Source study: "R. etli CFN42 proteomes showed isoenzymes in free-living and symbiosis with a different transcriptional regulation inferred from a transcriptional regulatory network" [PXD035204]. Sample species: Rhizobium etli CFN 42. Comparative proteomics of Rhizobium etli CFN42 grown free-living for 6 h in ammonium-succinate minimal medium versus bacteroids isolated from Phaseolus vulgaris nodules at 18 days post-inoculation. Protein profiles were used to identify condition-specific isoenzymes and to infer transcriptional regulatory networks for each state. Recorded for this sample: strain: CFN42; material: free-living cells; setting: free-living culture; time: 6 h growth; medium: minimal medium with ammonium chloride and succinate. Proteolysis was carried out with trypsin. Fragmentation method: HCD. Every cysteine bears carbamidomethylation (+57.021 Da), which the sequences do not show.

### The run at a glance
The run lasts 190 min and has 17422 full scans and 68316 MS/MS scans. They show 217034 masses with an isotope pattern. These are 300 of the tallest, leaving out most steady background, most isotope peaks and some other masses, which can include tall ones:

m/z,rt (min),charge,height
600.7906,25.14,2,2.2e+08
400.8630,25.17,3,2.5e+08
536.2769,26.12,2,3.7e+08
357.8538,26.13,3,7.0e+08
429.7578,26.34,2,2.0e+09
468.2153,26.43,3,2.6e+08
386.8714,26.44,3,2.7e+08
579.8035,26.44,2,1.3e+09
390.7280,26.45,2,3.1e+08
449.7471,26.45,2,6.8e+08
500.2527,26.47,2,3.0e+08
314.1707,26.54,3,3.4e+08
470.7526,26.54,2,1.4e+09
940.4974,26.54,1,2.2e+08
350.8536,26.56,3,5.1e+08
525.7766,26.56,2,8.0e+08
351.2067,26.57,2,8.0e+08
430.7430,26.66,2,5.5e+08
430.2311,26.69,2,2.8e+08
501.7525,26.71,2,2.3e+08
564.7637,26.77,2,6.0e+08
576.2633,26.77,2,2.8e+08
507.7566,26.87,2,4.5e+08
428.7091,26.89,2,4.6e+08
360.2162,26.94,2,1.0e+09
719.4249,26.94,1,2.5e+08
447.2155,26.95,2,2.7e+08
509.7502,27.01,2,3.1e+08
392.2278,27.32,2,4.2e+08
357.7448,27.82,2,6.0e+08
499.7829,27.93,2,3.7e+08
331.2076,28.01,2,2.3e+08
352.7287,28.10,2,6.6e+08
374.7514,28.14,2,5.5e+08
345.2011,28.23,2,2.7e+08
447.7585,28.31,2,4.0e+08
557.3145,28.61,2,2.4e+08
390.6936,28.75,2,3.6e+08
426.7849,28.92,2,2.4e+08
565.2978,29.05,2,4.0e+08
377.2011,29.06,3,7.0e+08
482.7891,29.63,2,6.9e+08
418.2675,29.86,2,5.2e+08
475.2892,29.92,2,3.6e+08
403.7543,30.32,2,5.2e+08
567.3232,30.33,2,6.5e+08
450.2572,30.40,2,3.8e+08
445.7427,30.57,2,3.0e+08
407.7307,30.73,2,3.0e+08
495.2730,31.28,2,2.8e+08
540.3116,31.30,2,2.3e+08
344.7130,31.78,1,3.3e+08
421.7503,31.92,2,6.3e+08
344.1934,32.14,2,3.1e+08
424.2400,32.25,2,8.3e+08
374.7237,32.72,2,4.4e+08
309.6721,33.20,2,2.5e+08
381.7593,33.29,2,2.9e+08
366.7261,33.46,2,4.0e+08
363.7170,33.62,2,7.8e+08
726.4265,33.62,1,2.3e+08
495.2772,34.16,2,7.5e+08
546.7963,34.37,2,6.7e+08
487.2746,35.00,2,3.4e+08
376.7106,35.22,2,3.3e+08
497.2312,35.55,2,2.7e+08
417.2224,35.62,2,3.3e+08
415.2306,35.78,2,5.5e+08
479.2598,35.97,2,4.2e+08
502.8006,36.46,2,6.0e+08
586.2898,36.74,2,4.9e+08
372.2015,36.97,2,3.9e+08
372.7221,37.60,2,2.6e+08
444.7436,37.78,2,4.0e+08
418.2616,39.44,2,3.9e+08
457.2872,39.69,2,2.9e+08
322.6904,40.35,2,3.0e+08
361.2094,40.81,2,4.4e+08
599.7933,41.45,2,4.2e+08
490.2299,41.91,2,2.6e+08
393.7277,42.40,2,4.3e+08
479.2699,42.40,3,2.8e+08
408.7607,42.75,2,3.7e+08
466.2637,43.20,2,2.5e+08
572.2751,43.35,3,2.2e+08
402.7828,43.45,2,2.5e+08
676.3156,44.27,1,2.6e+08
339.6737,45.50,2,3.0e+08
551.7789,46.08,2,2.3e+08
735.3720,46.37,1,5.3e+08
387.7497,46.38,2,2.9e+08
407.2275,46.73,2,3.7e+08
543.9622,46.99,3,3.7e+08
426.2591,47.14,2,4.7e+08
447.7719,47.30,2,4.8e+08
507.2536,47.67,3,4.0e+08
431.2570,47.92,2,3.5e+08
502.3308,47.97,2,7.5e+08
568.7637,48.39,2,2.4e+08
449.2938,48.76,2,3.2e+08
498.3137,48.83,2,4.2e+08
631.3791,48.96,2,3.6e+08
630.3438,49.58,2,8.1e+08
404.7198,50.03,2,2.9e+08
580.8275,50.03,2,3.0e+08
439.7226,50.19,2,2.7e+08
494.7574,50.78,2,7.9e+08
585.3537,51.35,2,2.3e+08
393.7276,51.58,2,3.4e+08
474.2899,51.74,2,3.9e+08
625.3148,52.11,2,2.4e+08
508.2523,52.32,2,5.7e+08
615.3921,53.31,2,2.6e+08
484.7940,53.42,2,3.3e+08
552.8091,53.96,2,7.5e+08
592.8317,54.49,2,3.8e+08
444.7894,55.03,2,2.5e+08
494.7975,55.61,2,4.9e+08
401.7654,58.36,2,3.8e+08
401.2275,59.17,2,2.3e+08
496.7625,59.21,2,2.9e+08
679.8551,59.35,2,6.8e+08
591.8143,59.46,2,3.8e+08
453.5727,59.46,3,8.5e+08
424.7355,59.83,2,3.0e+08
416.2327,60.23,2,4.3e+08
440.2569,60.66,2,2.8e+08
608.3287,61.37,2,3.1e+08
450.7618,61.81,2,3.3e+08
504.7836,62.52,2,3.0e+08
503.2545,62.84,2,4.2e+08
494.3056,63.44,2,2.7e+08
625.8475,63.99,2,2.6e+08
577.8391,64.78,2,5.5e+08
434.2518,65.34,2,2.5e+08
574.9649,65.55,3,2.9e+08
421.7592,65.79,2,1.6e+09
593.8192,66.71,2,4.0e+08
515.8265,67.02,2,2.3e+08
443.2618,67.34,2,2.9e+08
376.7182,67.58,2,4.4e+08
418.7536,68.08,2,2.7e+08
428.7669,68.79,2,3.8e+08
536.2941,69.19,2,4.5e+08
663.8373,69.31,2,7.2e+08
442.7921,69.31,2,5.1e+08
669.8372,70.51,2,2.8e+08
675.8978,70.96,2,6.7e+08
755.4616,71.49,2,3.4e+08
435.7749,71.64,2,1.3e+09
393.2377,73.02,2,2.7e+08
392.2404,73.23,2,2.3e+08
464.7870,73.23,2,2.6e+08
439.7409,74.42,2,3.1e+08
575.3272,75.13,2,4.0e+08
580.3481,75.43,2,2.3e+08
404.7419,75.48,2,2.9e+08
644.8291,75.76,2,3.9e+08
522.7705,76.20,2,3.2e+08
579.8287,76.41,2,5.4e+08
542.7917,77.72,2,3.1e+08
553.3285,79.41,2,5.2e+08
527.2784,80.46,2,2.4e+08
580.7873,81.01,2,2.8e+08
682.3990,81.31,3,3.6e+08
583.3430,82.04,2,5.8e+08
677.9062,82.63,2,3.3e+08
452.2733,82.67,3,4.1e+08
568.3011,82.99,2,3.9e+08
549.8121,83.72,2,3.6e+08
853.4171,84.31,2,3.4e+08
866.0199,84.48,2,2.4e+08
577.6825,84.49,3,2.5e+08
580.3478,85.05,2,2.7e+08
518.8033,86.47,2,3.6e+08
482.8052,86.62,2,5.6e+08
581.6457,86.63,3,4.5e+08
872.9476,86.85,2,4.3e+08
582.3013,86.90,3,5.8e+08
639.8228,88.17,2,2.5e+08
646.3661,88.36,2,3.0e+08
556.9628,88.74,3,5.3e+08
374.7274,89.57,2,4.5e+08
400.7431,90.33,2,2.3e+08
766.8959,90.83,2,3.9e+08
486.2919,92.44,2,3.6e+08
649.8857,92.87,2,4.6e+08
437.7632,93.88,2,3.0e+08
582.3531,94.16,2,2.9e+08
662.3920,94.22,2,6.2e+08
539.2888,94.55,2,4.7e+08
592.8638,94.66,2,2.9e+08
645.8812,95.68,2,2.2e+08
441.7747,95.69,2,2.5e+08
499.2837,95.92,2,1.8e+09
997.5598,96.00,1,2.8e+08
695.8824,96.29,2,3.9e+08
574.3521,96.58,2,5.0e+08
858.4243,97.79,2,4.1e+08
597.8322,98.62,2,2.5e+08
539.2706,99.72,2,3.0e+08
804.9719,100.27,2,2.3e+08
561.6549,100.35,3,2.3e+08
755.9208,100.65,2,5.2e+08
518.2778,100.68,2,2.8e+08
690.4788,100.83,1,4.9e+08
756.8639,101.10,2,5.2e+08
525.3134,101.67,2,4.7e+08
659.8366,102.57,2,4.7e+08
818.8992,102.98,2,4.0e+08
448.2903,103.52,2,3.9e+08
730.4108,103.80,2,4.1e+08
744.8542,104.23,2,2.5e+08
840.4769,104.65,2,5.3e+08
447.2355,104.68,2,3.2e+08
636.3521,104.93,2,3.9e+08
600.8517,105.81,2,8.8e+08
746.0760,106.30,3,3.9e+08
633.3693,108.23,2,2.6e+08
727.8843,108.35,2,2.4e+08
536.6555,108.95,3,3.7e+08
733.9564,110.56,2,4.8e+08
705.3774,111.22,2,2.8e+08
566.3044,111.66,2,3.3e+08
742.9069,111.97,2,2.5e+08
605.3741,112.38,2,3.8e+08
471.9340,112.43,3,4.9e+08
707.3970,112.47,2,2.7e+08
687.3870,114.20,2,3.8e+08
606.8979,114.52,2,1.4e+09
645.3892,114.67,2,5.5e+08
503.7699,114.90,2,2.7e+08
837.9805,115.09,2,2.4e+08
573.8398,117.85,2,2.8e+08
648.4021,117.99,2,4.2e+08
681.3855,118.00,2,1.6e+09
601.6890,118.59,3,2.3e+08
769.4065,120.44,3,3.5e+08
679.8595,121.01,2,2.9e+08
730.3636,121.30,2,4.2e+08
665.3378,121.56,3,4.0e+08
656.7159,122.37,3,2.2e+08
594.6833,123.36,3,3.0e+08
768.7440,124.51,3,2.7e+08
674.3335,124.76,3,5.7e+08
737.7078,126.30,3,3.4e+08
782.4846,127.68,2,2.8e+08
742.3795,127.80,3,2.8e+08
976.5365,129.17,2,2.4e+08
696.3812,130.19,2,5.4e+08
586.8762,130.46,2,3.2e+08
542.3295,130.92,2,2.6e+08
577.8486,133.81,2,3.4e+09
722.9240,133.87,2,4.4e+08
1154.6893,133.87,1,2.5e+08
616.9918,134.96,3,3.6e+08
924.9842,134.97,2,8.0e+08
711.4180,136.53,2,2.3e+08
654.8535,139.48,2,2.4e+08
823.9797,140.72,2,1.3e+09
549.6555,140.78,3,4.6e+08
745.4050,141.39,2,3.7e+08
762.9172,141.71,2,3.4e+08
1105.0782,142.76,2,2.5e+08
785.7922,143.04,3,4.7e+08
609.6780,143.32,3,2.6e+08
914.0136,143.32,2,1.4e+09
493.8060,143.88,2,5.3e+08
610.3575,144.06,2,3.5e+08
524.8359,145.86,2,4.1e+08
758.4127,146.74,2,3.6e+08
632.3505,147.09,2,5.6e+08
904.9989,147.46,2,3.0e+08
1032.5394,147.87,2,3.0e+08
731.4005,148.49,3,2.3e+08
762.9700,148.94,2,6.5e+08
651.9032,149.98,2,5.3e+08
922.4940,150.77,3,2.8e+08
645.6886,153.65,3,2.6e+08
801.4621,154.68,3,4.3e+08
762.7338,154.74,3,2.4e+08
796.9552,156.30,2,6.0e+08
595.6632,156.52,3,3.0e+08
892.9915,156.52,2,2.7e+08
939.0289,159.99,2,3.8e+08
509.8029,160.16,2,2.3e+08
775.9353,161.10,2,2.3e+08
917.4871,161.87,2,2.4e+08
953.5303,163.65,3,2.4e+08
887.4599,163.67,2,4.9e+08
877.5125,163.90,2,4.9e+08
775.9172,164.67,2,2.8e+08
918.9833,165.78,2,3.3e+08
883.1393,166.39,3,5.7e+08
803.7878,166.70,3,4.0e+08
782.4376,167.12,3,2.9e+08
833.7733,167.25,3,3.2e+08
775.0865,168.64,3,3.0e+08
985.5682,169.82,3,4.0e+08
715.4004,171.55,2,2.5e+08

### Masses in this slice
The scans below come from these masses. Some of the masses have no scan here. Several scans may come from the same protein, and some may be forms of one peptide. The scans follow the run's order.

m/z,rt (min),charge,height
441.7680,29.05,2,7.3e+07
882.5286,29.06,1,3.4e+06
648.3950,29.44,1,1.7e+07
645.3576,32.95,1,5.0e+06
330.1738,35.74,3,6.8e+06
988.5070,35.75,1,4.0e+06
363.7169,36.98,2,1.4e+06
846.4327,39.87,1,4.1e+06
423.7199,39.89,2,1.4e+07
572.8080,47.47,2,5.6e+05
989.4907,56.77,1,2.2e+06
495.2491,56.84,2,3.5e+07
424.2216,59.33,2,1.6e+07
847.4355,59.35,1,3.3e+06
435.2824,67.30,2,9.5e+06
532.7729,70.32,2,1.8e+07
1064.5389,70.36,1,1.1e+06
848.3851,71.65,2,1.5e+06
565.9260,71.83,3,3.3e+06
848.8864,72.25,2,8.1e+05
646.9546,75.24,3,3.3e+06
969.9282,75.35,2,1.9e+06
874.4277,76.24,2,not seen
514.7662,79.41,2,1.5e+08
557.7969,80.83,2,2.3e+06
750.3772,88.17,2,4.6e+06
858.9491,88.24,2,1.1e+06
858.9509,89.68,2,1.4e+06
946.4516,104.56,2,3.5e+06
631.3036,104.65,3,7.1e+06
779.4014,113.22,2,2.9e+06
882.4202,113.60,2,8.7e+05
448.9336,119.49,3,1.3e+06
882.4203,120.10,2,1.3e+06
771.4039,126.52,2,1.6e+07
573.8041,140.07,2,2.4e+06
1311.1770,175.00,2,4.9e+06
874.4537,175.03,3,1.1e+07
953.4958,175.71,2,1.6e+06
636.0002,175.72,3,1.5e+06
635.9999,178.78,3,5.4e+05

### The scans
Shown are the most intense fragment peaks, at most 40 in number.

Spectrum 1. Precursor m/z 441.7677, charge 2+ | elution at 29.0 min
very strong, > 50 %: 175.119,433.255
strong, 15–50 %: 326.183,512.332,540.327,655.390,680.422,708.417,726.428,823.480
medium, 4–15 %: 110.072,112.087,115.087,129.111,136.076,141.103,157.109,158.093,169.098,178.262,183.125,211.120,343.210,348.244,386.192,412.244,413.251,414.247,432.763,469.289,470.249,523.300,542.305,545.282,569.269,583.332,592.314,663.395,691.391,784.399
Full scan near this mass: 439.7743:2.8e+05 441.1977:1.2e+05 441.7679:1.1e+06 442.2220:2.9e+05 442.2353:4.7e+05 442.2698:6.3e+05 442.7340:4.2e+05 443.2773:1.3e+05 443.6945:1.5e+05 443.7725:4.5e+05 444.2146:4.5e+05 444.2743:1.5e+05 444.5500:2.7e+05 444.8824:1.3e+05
Possible peptides:
#1 RALQAPAR	99%
Peak identities: 112.09: imm R-NH3, 141.10: internal AP-CO, 157.11: y1-H2O, 158.09: y1-NH3, 169.10: internal AP, 175.12: y1, 211.12: b2-NH3, 326.18: y3-NH3, 343.21: y3, 414.25: y4, 432.76: prec-H2O++, 433.26: prec-NH3++, 469.29: b4, 512.33: a5, 523.30: b5-NH3, 540.33: b5, 542.31: y5, 655.39: y6, 680.42: a7, 691.39: b7-NH3, 708.42: b7, 726.43: y7

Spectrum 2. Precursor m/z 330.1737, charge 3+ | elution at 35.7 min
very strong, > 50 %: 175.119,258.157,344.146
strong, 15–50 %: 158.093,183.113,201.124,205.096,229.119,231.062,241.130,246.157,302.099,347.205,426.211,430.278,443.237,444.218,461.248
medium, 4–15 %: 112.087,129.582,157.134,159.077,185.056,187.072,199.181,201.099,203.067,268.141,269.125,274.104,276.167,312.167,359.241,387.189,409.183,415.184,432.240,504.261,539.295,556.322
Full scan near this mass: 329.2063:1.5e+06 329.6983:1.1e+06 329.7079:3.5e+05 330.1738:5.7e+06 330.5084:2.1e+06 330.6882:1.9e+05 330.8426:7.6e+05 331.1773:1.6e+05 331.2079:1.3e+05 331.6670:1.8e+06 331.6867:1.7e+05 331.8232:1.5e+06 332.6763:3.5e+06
Possible peptides:
#1 IDDALNATR	99%
Peak identities: 112.09: imm R-NH3, 129.58: y2-H2O++, 158.09: y1-NH3, 159.08: internal DA-CO, 175.12: y1, 187.07: internal DA, 201.12: a2, 203.07: internal DD-CO, 229.12: b2, 231.06: internal DD, 258.16: y2-H2O, 276.17: y2, 302.10: internal DDA, 344.15: b3, 347.21: y3, 387.19: a4, 415.18: b4, 443.24: y4-H2O, 444.22: y4-NH3, 461.25: y4, 556.32: y5-H2O

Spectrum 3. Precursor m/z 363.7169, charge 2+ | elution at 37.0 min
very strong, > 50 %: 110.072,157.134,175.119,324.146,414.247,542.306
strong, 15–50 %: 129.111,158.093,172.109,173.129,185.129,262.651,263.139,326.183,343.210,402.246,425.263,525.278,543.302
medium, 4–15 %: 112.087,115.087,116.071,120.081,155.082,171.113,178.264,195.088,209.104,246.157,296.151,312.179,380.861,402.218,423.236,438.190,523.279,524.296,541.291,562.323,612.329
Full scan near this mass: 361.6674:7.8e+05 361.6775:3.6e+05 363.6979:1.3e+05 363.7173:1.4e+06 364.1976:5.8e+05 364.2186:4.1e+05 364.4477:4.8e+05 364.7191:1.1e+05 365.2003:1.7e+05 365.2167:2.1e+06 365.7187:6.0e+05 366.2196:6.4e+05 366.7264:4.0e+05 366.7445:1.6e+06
Against scan 1, this peptide measures about 156.10 Da lighter. Recurring here: that scan's y1, y3, y4 and y5.
Possible peptides:
#1 ALQAPAR	99%
Peak identities: 112.09: imm R-NH3, 157.13: a2, 158.09: y1-NH3, 175.12: y1, 185.13: b2, 246.16: y2, 326.18: y3-NH3, 343.21: y3, 414.25: y4, 525.28: y5-NH3, 542.31: y5

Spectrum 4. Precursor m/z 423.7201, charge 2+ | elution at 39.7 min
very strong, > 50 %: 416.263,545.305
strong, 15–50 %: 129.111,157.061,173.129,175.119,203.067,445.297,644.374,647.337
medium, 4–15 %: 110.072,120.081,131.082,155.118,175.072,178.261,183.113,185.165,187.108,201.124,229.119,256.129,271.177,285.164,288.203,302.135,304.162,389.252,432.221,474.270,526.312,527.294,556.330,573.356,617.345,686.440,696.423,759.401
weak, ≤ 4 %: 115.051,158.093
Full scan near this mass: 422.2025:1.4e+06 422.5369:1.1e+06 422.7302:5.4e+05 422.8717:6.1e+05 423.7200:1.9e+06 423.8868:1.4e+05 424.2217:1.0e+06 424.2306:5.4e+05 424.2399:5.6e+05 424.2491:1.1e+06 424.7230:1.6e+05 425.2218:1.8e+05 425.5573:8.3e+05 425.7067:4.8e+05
Possible peptides:
#1 SDVEGAIR	99%
Peak identities: 158.09: y1-NH3, 175.07: a2, 175.12: y1, 201.12: internal VE-CO, 203.07: b2, 229.12: internal VE, 271.18: y2-NH3, 288.20: y2, 302.14: b3, 416.26: y4, 527.29: y5-H2O, 545.31: y5, 644.37: y6, 759.40: y7

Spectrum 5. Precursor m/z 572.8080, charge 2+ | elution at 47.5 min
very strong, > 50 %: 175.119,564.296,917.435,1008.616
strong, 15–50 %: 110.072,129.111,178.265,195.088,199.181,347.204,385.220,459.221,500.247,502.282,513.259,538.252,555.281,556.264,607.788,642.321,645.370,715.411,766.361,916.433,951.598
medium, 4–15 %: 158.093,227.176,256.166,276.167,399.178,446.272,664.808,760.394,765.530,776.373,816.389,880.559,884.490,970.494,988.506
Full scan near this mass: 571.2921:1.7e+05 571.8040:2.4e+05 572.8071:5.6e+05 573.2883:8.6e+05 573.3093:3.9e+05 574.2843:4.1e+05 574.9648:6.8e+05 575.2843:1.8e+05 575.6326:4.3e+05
Against scan 2, the neutral mass is about 156.10 Da heavier. Recurring here: scan 2's y1, y2 and y3. Moved by the same mass: scan 2's b2 to 385.22 (b3 here), b3 to 500.25 (b4 here).
Possible peptides:
#1 RIDDALNATR	99%
Peak identities: 158.09: y1-NH3, 175.12: y1, 276.17: y2, 347.20: y3, 385.22: b3, 500.25: b4, 564.30: prec-NH3++, 645.37: y6, 760.39: y7, 970.49: b9, 988.51: y9

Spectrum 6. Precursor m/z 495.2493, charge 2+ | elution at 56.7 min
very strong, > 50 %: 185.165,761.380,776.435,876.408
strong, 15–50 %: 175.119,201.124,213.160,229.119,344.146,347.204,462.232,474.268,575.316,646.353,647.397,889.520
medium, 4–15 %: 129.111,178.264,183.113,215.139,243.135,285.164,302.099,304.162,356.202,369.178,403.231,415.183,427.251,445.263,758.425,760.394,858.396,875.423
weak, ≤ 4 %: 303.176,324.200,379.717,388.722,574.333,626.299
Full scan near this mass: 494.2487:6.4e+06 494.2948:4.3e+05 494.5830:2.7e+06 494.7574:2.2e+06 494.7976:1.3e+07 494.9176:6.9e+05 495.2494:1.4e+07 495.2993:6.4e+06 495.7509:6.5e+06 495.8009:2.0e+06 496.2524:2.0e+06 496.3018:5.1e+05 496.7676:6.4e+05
Compared with scan 2, this peptide measures about 0.98 Da heavier. Shared peaks include that scan's b2, b3, b4, y1 and y3. Moved by the same mass: that scan's y4 to 462.23.
Possible peptides:
#1 IDDALN[Deamidated]ATR	99%
Peak identities: 175.12: y1, 201.12: a2, 229.12: b2, 302.10: internal DDA, 344.15: b3, 347.20: y3, 415.18: b4, 462.23: y4, 575.32: y5, 646.35: y6, 761.38: y7, 858.40: y8-H2O, 876.41: y8

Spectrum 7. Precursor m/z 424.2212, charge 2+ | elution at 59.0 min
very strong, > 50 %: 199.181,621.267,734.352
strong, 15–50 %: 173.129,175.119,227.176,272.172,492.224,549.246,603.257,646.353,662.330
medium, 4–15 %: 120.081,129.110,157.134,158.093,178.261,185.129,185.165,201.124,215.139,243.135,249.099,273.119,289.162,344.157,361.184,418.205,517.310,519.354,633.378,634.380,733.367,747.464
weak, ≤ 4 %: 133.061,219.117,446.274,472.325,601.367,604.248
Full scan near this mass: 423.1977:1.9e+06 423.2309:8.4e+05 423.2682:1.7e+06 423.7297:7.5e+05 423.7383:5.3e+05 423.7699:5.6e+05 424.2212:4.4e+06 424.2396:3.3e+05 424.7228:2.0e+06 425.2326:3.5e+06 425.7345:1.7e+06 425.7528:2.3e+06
Possible peptides:
#1 ILEMADR	99%
Peak identities: 158.09: y1-NH3, 175.12: y1, 199.18: a2, 215.14: internal LE-CO, 227.18: b2, 243.14: internal LE, 273.12: y2-NH3, 344.16: y3-NH3, 361.18: y3, 492.22: y4, 603.26: y5-H2O, 621.27: y5, 734.35: y6

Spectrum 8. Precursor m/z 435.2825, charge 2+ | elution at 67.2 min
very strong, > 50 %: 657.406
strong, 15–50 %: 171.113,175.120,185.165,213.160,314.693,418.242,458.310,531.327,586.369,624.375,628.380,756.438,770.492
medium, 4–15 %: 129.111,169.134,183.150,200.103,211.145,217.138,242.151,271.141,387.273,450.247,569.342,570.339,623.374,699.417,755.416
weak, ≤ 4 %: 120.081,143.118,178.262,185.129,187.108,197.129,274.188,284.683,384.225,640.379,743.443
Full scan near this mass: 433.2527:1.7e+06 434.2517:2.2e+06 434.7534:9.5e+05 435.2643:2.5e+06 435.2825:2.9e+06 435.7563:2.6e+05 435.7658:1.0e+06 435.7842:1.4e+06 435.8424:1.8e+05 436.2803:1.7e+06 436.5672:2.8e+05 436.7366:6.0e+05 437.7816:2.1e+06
Possible peptides:
#1 VLAQAIVR	99%
Peak identities: 175.12: y1, 185.13: internal LA, 185.17: a2, 200.10: internal AQ, 213.16: b2, 271.14: internal AQA, 274.19: y2, 384.23: internal LAQA, 387.27: y3, 458.31: y4, 569.34: y5-NH3, 586.37: y5, 640.38: y6-NH3, 657.41: y6, 770.49: y7

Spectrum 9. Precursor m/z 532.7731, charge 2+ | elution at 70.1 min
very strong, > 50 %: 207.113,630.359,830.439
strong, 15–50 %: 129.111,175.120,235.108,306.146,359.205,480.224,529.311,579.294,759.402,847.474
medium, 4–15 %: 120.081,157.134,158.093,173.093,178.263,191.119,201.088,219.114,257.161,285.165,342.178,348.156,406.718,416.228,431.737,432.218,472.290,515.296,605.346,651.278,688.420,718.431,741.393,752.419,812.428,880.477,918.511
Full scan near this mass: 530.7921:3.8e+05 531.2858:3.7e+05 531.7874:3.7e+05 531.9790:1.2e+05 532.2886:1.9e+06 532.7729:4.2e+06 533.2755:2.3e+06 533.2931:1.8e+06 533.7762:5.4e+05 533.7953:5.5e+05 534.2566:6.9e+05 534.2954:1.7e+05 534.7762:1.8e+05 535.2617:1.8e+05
Possible peptides:
#1 SFAETGIPSR	99%
Peak identities: 120.08: imm F, 158.09: y1-NH3, 173.09: internal AE-CO, 175.12: y1, 191.12: internal FA-CO, 201.09: internal AE, 207.11: a2, 219.11: internal FA, 235.11: b2, 306.15: b3, 342.18: y3-NH3, 348.16: internal FAE, 359.21: y3, 406.72: y8-H2O++, 472.29: y4, 529.31: y5, 630.36: y6, 741.39: y7-H2O, 759.40: y7, 812.43: y8-H2O, 830.44: y8

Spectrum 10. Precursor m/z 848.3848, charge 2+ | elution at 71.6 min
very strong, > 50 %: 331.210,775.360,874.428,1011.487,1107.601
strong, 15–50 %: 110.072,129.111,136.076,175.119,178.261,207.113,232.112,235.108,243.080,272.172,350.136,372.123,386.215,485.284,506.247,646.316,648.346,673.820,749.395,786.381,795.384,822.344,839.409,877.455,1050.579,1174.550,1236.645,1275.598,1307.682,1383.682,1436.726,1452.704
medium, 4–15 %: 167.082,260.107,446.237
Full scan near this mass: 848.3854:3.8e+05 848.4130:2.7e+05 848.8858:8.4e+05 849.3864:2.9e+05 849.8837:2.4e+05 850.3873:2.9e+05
Possible peptides:
#1 AYDATYHVEAEDVGR	99%
Peak identities: 110.07: imm H, 136.08: imm Y, 175.12: y1, 207.11: a2, 235.11: b2, 331.21: y3, 350.14: b3, 446.24: y4, 506.25: y9++, 646.32: y6, 673.82: y12++, 775.36: y7, 822.34: b7, 874.43: y8, 1011.49: y9, 1174.55: y10, 1275.60: y11

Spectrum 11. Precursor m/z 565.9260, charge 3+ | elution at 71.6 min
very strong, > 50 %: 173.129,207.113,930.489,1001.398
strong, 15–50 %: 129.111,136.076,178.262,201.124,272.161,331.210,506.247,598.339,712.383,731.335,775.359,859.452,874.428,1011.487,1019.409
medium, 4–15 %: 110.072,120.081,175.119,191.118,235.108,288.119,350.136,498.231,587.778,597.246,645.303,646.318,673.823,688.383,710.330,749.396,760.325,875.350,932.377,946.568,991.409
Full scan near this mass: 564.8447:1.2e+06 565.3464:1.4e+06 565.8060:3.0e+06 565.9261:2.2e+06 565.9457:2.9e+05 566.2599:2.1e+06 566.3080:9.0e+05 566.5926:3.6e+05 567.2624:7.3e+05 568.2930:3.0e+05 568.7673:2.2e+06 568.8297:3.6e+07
Same neutral mass as scan 10, in a different charge state and at about the same time. Shared peaks include scan 10's y1, y3, y6, y7, y8, y9, y9++ and y12++.
Possible peptides:
#1 AYDATYHVEAEDVGR	99%
Peak identities: 110.07: imm H, 136.08: imm Y, 175.12: y1, 207.11: a2, 235.11: b2, 288.12: internal DAT, 331.21: y3, 350.14: b3, 506.25: y9++, 587.78: y10++, 646.32: y6, 673.82: y12++, 731.34: y13++, 775.36: y7, 874.43: y8, 1011.49: y9

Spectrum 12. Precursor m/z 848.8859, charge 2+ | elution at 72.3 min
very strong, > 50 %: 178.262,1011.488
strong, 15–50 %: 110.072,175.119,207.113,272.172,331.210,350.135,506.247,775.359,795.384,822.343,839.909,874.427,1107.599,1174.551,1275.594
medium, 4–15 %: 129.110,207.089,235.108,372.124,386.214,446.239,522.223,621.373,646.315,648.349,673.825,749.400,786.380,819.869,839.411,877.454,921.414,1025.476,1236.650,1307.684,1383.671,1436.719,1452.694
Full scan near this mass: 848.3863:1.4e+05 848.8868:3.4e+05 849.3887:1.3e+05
Possible peptides:
#1 AYDATYHVEAEDVGR selected as M+1	99%
Peak identities: 110.07: imm H, 175.12: y1, 207.11: a2, 235.11: b2, 331.21: y3, 350.14: b3, 446.24: y4, 506.25: y9++, 522.22: b5, 646.32: y6, 673.83: y12++, 775.36: y7, 822.34: b7, 874.43: y8, 921.41: b8, 1011.49: y9, 1174.55: y10, 1275.59: y11

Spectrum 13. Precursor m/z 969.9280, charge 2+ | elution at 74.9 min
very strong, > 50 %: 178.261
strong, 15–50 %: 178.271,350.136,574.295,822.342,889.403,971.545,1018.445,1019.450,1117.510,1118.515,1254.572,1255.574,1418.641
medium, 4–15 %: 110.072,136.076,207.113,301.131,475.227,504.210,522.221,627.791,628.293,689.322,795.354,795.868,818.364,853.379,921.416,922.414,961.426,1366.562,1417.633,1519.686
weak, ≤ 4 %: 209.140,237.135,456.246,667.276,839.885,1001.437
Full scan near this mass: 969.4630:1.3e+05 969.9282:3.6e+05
Against scan 11, this peptide measures about 243.09 Da heavier. Recurring here: scan 11's b3. Shifted by that mass: that scan's y3 to 574.30 (y5 here), y6 to 889.40 (y8 here), y7 to 1018.45 (y9 here), y8 to 1117.51 (y10 here), y9 to 1254.57 (y11 here).
Possible peptides:
#1 AYDATYHVEAEDVGRQD	99%
Peak identities: 110.07: imm H, 136.08: imm Y, 207.11: a2, 209.14: internal HV-CO, 237.14: internal HV, 301.13: internal YH, 350.14: b3, 475.23: y4, 504.21: b5-H2O, 522.22: b5, 574.30: y5, 627.79: y11++, 628.29: y11++ isotope, 667.28: b6-H2O, 689.32: y6, 818.36: y7, 822.34: b7, 889.40: y8, 921.42: b8, 922.41: b8 isotope, 1018.45: y9, 1019.45: y9 isotope, 1117.51: y10, 1254.57: y11, 1417.63: y12

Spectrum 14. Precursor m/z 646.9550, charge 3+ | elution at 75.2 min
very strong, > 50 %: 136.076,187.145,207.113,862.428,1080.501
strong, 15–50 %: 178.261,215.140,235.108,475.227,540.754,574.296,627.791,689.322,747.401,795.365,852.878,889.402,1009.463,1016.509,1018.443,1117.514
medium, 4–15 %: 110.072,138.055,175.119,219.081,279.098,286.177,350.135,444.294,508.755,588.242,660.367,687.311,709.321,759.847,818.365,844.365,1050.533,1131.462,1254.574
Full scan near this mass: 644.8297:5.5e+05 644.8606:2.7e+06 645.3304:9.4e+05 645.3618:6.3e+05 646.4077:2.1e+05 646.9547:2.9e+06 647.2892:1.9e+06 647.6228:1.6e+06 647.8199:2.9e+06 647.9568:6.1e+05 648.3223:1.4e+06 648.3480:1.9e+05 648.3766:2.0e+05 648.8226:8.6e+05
Same neutral mass as scan 13, at another charge and at about the same time. The peaks in common include that scan's y5, y6, y7, y8, y9, y10, y11 and y11++.
Possible peptides:
#1 AYDATYHVEAEDVGRQD	99%
Peak identities: 110.07: imm H, 136.08: imm Y, 207.11: a2, 235.11: b2, 279.10: internal YD, 350.14: b3, 475.23: y4, 574.30: y5, 627.79: y11++, 689.32: y6, 709.32: y12++, 759.85: y13++, 795.37: y14++, 818.37: y7, 844.37: y15-NH3++, 852.88: y15++, 889.40: y8, 1018.44: y9, 1117.51: y10, 1254.57: y11
Probable co-eluting peptide: TIAM[Oxidation]DSSEGLVR, charge 2, m/z 647.82; its peaks: 175.12: y1, 215.14: b2, 286.18: b3, 444.29: y4, 660.37: y6, 747.40: y7, 862.43: y8, 1009.46: y9, 1080.50: y10

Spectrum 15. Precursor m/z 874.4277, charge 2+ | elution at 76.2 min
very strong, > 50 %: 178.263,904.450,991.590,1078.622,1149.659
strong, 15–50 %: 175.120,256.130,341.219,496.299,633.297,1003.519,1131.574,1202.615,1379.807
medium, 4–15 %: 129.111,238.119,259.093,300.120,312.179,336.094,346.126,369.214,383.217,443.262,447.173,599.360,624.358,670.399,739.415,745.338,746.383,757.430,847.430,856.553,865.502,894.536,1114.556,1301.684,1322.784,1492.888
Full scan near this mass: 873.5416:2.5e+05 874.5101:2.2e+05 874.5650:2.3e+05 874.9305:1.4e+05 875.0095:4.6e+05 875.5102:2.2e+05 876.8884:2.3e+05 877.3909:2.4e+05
Possible peptides:
#1 TSEEVAQVGTISANGER	99%
Peak identities: 175.12: y1, 300.12: b3-H2O, 346.13: internal SEE, 447.17: b4, 633.30: y6, 745.34: b7, 746.38: y7, 847.43: y8, 904.45: y9, 1003.52: y10, 1114.56: y11-NH3, 1131.57: y11, 1202.62: y12, 1301.68: y13

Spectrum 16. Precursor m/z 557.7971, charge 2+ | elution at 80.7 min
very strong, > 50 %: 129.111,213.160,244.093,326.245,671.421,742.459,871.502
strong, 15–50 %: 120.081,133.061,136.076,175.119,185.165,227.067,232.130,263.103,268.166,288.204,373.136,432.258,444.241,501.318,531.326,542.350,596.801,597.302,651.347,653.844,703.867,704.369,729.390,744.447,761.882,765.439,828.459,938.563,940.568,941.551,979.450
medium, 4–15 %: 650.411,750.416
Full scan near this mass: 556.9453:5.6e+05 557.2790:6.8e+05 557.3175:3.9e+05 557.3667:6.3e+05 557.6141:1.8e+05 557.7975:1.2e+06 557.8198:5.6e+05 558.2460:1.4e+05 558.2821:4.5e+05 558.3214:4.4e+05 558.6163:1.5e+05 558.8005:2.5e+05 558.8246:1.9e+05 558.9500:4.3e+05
Possible peptides:
#1 DQEAGINIVR	99%
Peak identities: 175.12: y1, 227.07: b2-NH3, 244.09: b2, 373.14: b3, 501.32: y4, 671.42: y6, 742.46: y7, 871.50: y8

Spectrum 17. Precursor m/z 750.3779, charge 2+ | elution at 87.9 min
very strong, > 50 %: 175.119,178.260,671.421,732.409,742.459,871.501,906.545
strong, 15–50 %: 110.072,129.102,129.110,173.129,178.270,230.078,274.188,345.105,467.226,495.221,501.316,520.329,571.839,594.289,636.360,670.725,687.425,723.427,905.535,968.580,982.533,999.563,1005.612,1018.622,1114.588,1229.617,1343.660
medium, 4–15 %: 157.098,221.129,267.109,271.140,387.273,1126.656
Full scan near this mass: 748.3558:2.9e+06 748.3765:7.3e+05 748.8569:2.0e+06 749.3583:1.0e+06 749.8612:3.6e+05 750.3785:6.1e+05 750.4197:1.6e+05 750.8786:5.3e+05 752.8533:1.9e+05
Relative to scan 16, the neutral mass is about 385.16 Da heavier. The peaks in common include scan 16's y1, y4, y6, y7 and y8.
Possible peptides:
#1 GVNDDQEAGINIVR	99%
Peak identities: 129.10: a2, 157.10: b2, 175.12: y1, 230.08: internal ND, 271.14: b3, 274.19: y2, 345.11: internal NDD, 387.27: y3, 501.32: y4, 671.42: y6, 742.46: y7, 871.50: y8, 982.53: y9-NH3, 999.56: y9, 1114.59: y10, 1229.62: y11, 1343.66: y12

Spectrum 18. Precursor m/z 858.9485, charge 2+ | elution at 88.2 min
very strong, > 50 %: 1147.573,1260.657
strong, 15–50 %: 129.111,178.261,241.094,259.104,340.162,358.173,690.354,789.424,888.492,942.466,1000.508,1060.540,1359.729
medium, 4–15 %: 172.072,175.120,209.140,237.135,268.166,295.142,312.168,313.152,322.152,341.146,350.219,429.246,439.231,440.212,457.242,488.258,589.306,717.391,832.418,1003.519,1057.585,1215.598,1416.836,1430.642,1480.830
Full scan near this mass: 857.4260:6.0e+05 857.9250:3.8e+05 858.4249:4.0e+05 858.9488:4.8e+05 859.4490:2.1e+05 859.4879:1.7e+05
Possible peptides:
#1 GNSVVISGDVVTTNQAR	99%
Peak identities: 172.07: b2, 175.12: y1, 241.09: b3-H2O, 259.10: b3, 340.16: b4-H2O, 341.15: b4-NH3, 358.17: b4, 429.25: a5, 439.23: b5-H2O, 440.21: b5-NH3, 457.24: b5, 488.26: y4, 589.31: y5, 690.35: y6, 789.42: y7, 888.49: y8, 1003.52: y9, 1060.54: y10, 1147.57: y11, 1260.66: y12, 1359.73: y13

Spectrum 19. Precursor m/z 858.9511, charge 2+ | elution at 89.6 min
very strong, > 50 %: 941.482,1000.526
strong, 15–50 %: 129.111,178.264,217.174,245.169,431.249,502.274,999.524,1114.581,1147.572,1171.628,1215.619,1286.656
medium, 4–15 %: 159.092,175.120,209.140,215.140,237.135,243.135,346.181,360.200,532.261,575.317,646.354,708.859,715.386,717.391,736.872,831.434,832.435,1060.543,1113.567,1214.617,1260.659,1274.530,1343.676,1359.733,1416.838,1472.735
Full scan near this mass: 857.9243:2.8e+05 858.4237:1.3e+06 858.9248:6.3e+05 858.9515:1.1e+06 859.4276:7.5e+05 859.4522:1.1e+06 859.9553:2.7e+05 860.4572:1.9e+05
Same precursor as scan 18. Recurring here: scan 18's y1, y10, y11, y12 and y13.
Possible peptides:
#1 GNSVVISGDVVTTNQAR	90%
Peak identities: 175.12: y1, 1060.54: y10, 1147.57: y11, 1260.66: y12, 1343.68: b14, 1359.73: y13
Probable co-eluting peptide: EIMGATNPANAAEGTIR, charge 2, m/z 858.42; its peaks: 243.14: b2, 575.32: y5, 646.35: y6, 717.39: y7, 831.43: y8, 999.52: y10, 1113.57: y11, 1214.62: y12

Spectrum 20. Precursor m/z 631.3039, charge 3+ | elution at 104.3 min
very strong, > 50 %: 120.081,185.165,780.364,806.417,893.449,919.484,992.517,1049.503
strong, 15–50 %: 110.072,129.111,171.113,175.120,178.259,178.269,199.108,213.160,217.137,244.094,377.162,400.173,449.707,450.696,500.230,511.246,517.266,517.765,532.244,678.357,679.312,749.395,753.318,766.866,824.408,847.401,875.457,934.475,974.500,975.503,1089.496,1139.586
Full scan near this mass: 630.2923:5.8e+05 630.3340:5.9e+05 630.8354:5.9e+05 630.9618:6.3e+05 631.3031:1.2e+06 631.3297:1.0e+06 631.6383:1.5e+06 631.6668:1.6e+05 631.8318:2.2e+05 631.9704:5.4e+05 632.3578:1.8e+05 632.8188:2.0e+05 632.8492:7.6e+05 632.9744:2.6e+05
Possible peptides:
#1 TPSDTNHFVLTFENNR	99%
Peak identities: 110.07: imm H, 120.08: imm F, 171.11: a2, 175.12: y1, 185.17: internal VL-CO, 199.11: b2, 213.16: internal VL, 244.09: internal EN, 377.16: b7++, 450.70: b8++, 500.23: b9++, 532.24: y4, 679.31: y5, 753.32: b7, 780.36: y6, 847.40: y14++, 893.45: y7, 974.50: y8-H2O, 992.52: y8, 1139.59: y9

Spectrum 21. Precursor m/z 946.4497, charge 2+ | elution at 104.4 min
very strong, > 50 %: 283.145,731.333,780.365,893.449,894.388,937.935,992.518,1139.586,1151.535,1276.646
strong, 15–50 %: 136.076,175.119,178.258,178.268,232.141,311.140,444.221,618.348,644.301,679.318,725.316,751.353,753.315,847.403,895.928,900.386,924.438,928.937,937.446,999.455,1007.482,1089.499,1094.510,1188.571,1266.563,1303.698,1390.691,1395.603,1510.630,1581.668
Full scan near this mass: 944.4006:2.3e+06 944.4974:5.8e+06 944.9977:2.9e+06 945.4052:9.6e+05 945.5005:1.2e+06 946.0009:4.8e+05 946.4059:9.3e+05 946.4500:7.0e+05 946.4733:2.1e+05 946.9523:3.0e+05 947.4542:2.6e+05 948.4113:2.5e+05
The same neutral mass as scan 20, in a different charge state and at about the same time. Recurring here: that scan's b7, y1, y5, y6, y7, y8, y9 and y14++.
Possible peptides:
#1 TPSDTNHFVLTFENNR	99%
Peak identities: 175.12: y1, 679.32: y5, 753.32: b7, 780.37: y6, 847.40: y14++, 893.45: y7, 895.93: y15++, 900.39: b8, 937.45: prec-H2O++, 937.94: prec-NH3++, 992.52: y8, 999.46: b9, 1139.59: y9, 1276.65: y10, 1390.69: y11

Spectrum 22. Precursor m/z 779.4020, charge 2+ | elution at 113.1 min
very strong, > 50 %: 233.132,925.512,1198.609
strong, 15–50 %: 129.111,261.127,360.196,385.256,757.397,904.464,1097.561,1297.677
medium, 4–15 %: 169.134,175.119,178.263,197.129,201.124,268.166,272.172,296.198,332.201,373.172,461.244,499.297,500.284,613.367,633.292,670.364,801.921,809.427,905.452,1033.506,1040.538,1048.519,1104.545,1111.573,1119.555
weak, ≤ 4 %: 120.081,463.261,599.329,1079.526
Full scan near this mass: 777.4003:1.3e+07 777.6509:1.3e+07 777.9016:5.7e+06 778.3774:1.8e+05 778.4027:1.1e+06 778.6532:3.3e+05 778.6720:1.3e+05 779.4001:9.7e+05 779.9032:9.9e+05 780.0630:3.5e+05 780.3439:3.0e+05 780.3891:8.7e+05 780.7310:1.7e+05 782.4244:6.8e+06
Possible peptides:
#1 M[Oxidation]IVTGDPSQIDLPR	99%
Peak identities: 175.12: y1, 197.13: b2-CH4SO, 201.12: internal VT, 233.13: a2, 261.13: b2, 272.17: y2, 296.20: b3-CH4SO, 332.20: a3, 360.20: b3, 373.17: internal VTGD, 385.26: y3, 461.24: b4, 463.26: y8++, 500.28: y4, 613.37: y5, 633.29: b6, 925.51: y8, 1040.54: y9, 1097.56: y10, 1198.61: y11, 1297.68: y12

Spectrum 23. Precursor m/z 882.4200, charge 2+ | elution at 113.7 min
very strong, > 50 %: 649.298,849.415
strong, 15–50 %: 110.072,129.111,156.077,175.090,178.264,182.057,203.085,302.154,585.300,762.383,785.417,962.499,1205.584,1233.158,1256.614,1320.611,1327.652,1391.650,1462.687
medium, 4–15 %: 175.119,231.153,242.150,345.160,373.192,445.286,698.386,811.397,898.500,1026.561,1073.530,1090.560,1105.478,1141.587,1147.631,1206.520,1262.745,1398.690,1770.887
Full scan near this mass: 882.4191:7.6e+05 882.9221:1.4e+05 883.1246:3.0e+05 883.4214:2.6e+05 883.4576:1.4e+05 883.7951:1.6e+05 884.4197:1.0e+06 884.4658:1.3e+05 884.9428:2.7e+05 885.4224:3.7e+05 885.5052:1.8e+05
Possible peptides:
#1 MAVAADDQLSLPTM[Oxidation]ER	99%
Peak identities: 175.09: a2, 175.12: y1, 203.09: b2, 242.15: internal QL, 302.15: b3, 373.19: b4, 585.30: y5-CH4SO, 649.30: y5, 698.39: y6-CH4SO, 762.38: y6, 785.42: y7-CH4SO, 849.42: y7, 898.50: y8-CH4SO, 962.50: y8, 1026.56: y9-CH4SO, 1073.53: y9-NH3, 1090.56: y9, 1141.59: y10-CH4SO, 1205.58: y10, 1256.61: y11-CH4SO, 1320.61: y11, 1327.65: y12-CH4SO, 1391.65: y12, 1398.69: y13-CH4SO, 1462.69: y13

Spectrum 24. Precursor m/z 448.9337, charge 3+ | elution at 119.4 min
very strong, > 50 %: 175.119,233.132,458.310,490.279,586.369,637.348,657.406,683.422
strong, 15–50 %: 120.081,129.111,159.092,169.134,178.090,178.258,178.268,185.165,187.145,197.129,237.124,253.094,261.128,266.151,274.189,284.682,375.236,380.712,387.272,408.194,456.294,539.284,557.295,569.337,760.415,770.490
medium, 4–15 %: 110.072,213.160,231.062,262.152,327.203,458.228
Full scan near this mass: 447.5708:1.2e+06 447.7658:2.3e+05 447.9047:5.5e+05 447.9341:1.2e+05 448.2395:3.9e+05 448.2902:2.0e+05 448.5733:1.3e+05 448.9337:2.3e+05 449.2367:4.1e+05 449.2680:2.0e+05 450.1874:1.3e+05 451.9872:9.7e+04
Compared with scan 8, the neutral mass is about 475.23 Da heavier. Shared peaks include scan 8's y1, y2, y3, y4, y5, y6 and y7.
Possible peptides:
#1 TTTATVLAQAIVR	99%
Peak identities: 175.12: y1, 274.19: y2, 387.27: y3, 458.23: b5-H2O, 458.31: y4, 557.30: b6-H2O, 569.34: y5-NH3, 586.37: y5, 657.41: y6, 770.49: y7

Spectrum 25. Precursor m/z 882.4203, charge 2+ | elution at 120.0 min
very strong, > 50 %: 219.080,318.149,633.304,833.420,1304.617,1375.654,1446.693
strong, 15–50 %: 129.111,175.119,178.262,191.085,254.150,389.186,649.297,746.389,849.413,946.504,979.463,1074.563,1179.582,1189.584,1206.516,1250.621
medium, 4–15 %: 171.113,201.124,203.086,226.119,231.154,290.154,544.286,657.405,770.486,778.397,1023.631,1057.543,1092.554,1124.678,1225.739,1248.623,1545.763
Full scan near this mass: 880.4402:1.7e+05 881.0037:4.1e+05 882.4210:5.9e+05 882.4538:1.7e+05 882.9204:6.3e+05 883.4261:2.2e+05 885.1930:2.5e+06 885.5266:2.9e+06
Possible peptides:
#1 M[Oxidation]AVAADDQLSLPTMER	99%
Peak identities: 171.11: internal AV, 175.12: y1, 191.09: a2, 201.12: internal LS, 219.08: b2, 254.15: b3-CH4SO, 290.15: a3, 318.15: b3, 389.19: b4, 633.30: y5, 746.39: y6, 833.42: y7, 946.50: y8, 1057.54: y9-NH3, 1074.56: y9, 1189.58: y10, 1304.62: y11, 1375.65: y12, 1446.69: y13, 1545.76: y14

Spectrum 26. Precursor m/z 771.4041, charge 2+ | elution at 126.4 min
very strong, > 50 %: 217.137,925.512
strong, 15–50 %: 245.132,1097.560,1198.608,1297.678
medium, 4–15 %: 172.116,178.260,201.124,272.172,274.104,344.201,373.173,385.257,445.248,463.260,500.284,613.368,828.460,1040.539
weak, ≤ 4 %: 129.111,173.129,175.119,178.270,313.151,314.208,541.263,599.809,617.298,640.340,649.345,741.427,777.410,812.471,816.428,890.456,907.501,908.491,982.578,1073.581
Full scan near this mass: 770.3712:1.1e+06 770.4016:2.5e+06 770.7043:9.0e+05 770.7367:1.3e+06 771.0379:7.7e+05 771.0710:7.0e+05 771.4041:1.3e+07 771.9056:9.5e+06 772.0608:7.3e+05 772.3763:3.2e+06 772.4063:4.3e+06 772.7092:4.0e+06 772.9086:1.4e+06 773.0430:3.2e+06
Relative to scan 22, this peptide measures about 16.00 Da lighter. Recurring here: that scan's y4, y5, y8, y8++, y9, y10, y11 and y12. Moved by the same mass: that scan's b2 to 245.13, b3 to 344.20, b4 to 445.25, b6 to 617.30.
Possible peptides:
#1 MIVTGDPSQIDLPR	99%
Peak identities: 173.13: internal VT-CO, 175.12: y1, 201.12: internal VT, 217.14: a2, 245.13: b2, 272.17: y2, 274.10: internal TGD, 313.15: internal PSQ, 314.21: internal IVT, 344.20: b3, 373.17: internal VTGD, 385.26: y3, 445.25: b4, 463.26: y8++, 500.28: y4, 541.26: internal PSQID, 599.81: y11++, 613.37: y5, 617.30: b6, 640.34: y12-H2O++, 649.35: y12++, 741.43: y6, 828.46: y7, 907.50: y8-H2O, 908.49: y8-NH3, 925.51: y8, 1040.54: y9, 1097.56: y10, 1198.61: y11, 1297.68: y12

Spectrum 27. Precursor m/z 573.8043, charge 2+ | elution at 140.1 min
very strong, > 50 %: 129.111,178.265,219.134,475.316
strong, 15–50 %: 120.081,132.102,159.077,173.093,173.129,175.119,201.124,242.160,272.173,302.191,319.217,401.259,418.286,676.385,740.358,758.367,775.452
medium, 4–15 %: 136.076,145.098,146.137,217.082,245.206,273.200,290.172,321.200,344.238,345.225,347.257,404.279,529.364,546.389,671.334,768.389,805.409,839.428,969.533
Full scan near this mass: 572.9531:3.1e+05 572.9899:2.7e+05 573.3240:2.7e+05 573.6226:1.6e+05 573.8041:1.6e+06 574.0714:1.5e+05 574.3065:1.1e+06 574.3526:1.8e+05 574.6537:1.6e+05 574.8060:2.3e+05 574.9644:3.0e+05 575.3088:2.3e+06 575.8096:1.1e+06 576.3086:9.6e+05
Possible peptides:
#1 TALQDAASVASL	99%
Peak identities: 132.10: y1, 145.10: a2, 173.09: b2, 201.12: y2-H2O, 219.13: y2, 290.17: y3, 671.33: b7, 740.36: b8-H2O, 758.37: b8, 839.43: b9-H2O

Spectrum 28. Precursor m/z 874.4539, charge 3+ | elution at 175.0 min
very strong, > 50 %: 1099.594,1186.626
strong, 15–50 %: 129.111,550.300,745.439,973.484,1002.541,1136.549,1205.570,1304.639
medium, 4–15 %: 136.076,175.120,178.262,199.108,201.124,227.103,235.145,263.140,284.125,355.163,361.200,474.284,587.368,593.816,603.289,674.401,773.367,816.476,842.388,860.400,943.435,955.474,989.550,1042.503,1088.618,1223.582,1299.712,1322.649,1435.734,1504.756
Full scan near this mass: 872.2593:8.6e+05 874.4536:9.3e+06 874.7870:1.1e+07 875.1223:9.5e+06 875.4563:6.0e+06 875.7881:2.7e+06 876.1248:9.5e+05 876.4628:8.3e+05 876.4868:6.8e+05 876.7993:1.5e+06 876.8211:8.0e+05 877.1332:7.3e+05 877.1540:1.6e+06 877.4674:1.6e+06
Possible peptides:
#1 VYMLEHSIYSVISPEGAASILWR	99%
Peak identities: 136.08: imm Y, 175.12: y1, 199.11: internal PE-CO, 201.12: internal SI, 227.10: internal PE, 235.15: a2, 263.14: b2, 284.13: internal PEG, 355.16: internal PEGA, 361.20: y2, 474.28: y3, 550.30: y10++, 587.37: y4, 593.82: y11++, 603.29: b10-H2O++, 674.40: y5, 745.44: y6, 773.37: b6, 816.48: y7, 842.39: b7-H2O, 860.40: b7, 955.47: b8-H2O, 973.48: b8, 1002.54: y9, 1099.59: y10, 1136.55: b9, 1186.63: y11, 1205.57: b10-H2O, 1223.58: b10, 1299.71: y12, 1304.64: b11-H2O, 1322.65: b11, 1435.73: b12, 1504.76: b13-H2O

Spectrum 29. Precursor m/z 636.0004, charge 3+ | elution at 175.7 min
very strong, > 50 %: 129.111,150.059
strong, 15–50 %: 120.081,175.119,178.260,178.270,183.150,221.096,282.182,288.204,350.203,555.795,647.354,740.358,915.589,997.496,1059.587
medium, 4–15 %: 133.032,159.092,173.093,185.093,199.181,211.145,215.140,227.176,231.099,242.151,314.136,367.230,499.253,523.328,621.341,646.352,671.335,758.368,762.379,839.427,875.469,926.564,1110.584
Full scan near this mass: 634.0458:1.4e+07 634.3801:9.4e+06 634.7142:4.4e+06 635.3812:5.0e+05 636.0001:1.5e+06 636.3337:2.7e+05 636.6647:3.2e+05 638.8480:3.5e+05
Compared with scan 27, this peptide measures about 759.39 Da heavier. Recurring here: that scan's b2, b7 and b8.
Possible peptides:
#1 TALQDAASVASLLITTEAM	90%
Peak identities: 150.06: y1, 173.09: b2, 221.10: y2, 671.34: b7, 740.36: b8-H2O, 758.37: b8, 839.43: b9-H2O, 997.50: b11-H2O, 1110.58: b12-H2O

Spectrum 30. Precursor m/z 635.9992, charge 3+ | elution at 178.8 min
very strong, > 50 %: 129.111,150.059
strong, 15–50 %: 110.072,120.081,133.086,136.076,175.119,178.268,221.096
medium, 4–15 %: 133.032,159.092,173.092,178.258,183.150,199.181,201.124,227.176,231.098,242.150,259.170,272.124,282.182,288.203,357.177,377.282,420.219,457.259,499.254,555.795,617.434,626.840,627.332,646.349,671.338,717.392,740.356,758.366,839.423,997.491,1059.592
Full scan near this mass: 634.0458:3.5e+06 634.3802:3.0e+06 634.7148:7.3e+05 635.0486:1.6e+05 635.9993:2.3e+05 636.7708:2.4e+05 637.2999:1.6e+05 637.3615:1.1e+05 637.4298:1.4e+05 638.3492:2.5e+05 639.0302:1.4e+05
Same precursor as scan 29, but 3 min later. Recurring here: that scan's b2, b7, b8, y1 and y2.
Possible peptides:
#1 TALQDAASVASLLITTEAM	90%
Peak identities: 150.06: y1, 173.09: b2, 221.10: y2, 357.18: internal LQD, 671.34: b7, 740.36: b8-H2O, 758.37: b8, 839.42: b9-H2O, 997.49: b11-H2O

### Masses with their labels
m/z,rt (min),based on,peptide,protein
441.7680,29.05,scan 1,RALQAPAR,groEL1
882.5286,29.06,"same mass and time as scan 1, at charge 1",RALQAPAR,groEL1
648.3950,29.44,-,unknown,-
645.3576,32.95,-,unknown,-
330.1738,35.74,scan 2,IDDALNATR,groEL1
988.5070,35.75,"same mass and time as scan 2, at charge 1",IDDALNATR,groEL1
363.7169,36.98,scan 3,ALQAPAR,groEL1
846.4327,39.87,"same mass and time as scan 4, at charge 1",SDVEGAIR,phoH
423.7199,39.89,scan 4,SDVEGAIR,phoH
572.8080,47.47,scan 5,RIDDALNATR,groEL1
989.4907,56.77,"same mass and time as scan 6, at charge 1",IDDALN[Deamidated]ATR,groEL1
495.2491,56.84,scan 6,IDDALN[Deamidated]ATR,groEL1
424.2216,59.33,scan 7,ILEMADR,accA
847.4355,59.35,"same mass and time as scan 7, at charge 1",ILEMADR,accA
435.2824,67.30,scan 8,VLAQAIVR,groEL1
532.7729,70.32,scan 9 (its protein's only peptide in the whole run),SFAETGIPSR,Hypothetical conserved protein (Q2K3D4) (rests on one peptide)
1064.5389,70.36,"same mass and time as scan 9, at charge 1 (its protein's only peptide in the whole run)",SFAETGIPSR,Hypothetical conserved protein (Q2K3D4) (rests on one peptide)
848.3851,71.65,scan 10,AYDATYHVEAEDVGR,phoH
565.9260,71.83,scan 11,AYDATYHVEAEDVGR,phoH
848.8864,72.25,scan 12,AYDATYHVEAEDVGR selected as M+1,phoH
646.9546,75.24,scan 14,AYDATYHVEAEDVGRQD,phoH
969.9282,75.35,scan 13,AYDATYHVEAEDVGRQD,phoH
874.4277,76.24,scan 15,TSEEVAQVGTISANGER,groEL1
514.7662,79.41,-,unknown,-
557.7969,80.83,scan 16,DQEAGINIVR,groEL1
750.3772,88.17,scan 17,GVNDDQEAGINIVR,groEL1
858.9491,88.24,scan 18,GNSVVISGDVVTTNQAR,phoH
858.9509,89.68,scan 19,GNSVVISGDVVTTNQAR,phoH
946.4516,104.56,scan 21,TPSDTNHFVLTFENNR,phoH
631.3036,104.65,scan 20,TPSDTNHFVLTFENNR,phoH
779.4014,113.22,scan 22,M[Oxidation]IVTGDPSQIDLPR,phoH
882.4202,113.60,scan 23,MAVAADDQLSLPTM[Oxidation]ER,phoH
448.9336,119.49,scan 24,TTTATVLAQAIVR,groEL1
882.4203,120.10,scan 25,M[Oxidation]AVAADDQLSLPTMER,phoH
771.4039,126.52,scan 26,MIVTGDPSQIDLPR,phoH
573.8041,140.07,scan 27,TALQDAASVASL,groEL1
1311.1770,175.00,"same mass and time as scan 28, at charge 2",VYMLEHSIYSVISPEGAASILWR,accA
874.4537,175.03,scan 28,VYMLEHSIYSVISPEGAASILWR,accA
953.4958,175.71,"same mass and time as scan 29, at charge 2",TALQDAASVASLLITTEAM,groEL1
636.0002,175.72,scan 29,TALQDAASVASLLITTEAM,groEL1
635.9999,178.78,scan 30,TALQDAASVASLLITTEAM,groEL1

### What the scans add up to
- Scans 1, 2, 3, 5, 6, 8, 15, 16, 17, 24, 27, 29 and 30: 11 peptides of Chaperonin GroEL 1 (groEL1, Q2KBZ7). These scans cover residues 89-101, 140-156, 395-404, 430-451 and 502-520 of its 545 residues.
- Scans 4, 10, 11, 12, 13, 14, 18, 19, 20, 21, 22, 23, 25 and 26: 7 peptides of PhoH-like protein (phoH, Q2KD89). These scans cover residues 16-31, 59-75, 94-117, 280-293 and 334-350 of its 350 residues.
- Scans 7 and 28: 2 peptides of Acetyl-coenzyme A carboxylase carboxyl transferase subunit alpha (accA, Q2K3L0). These scans cover residues 143-149 and 214-236 of its 317 residues.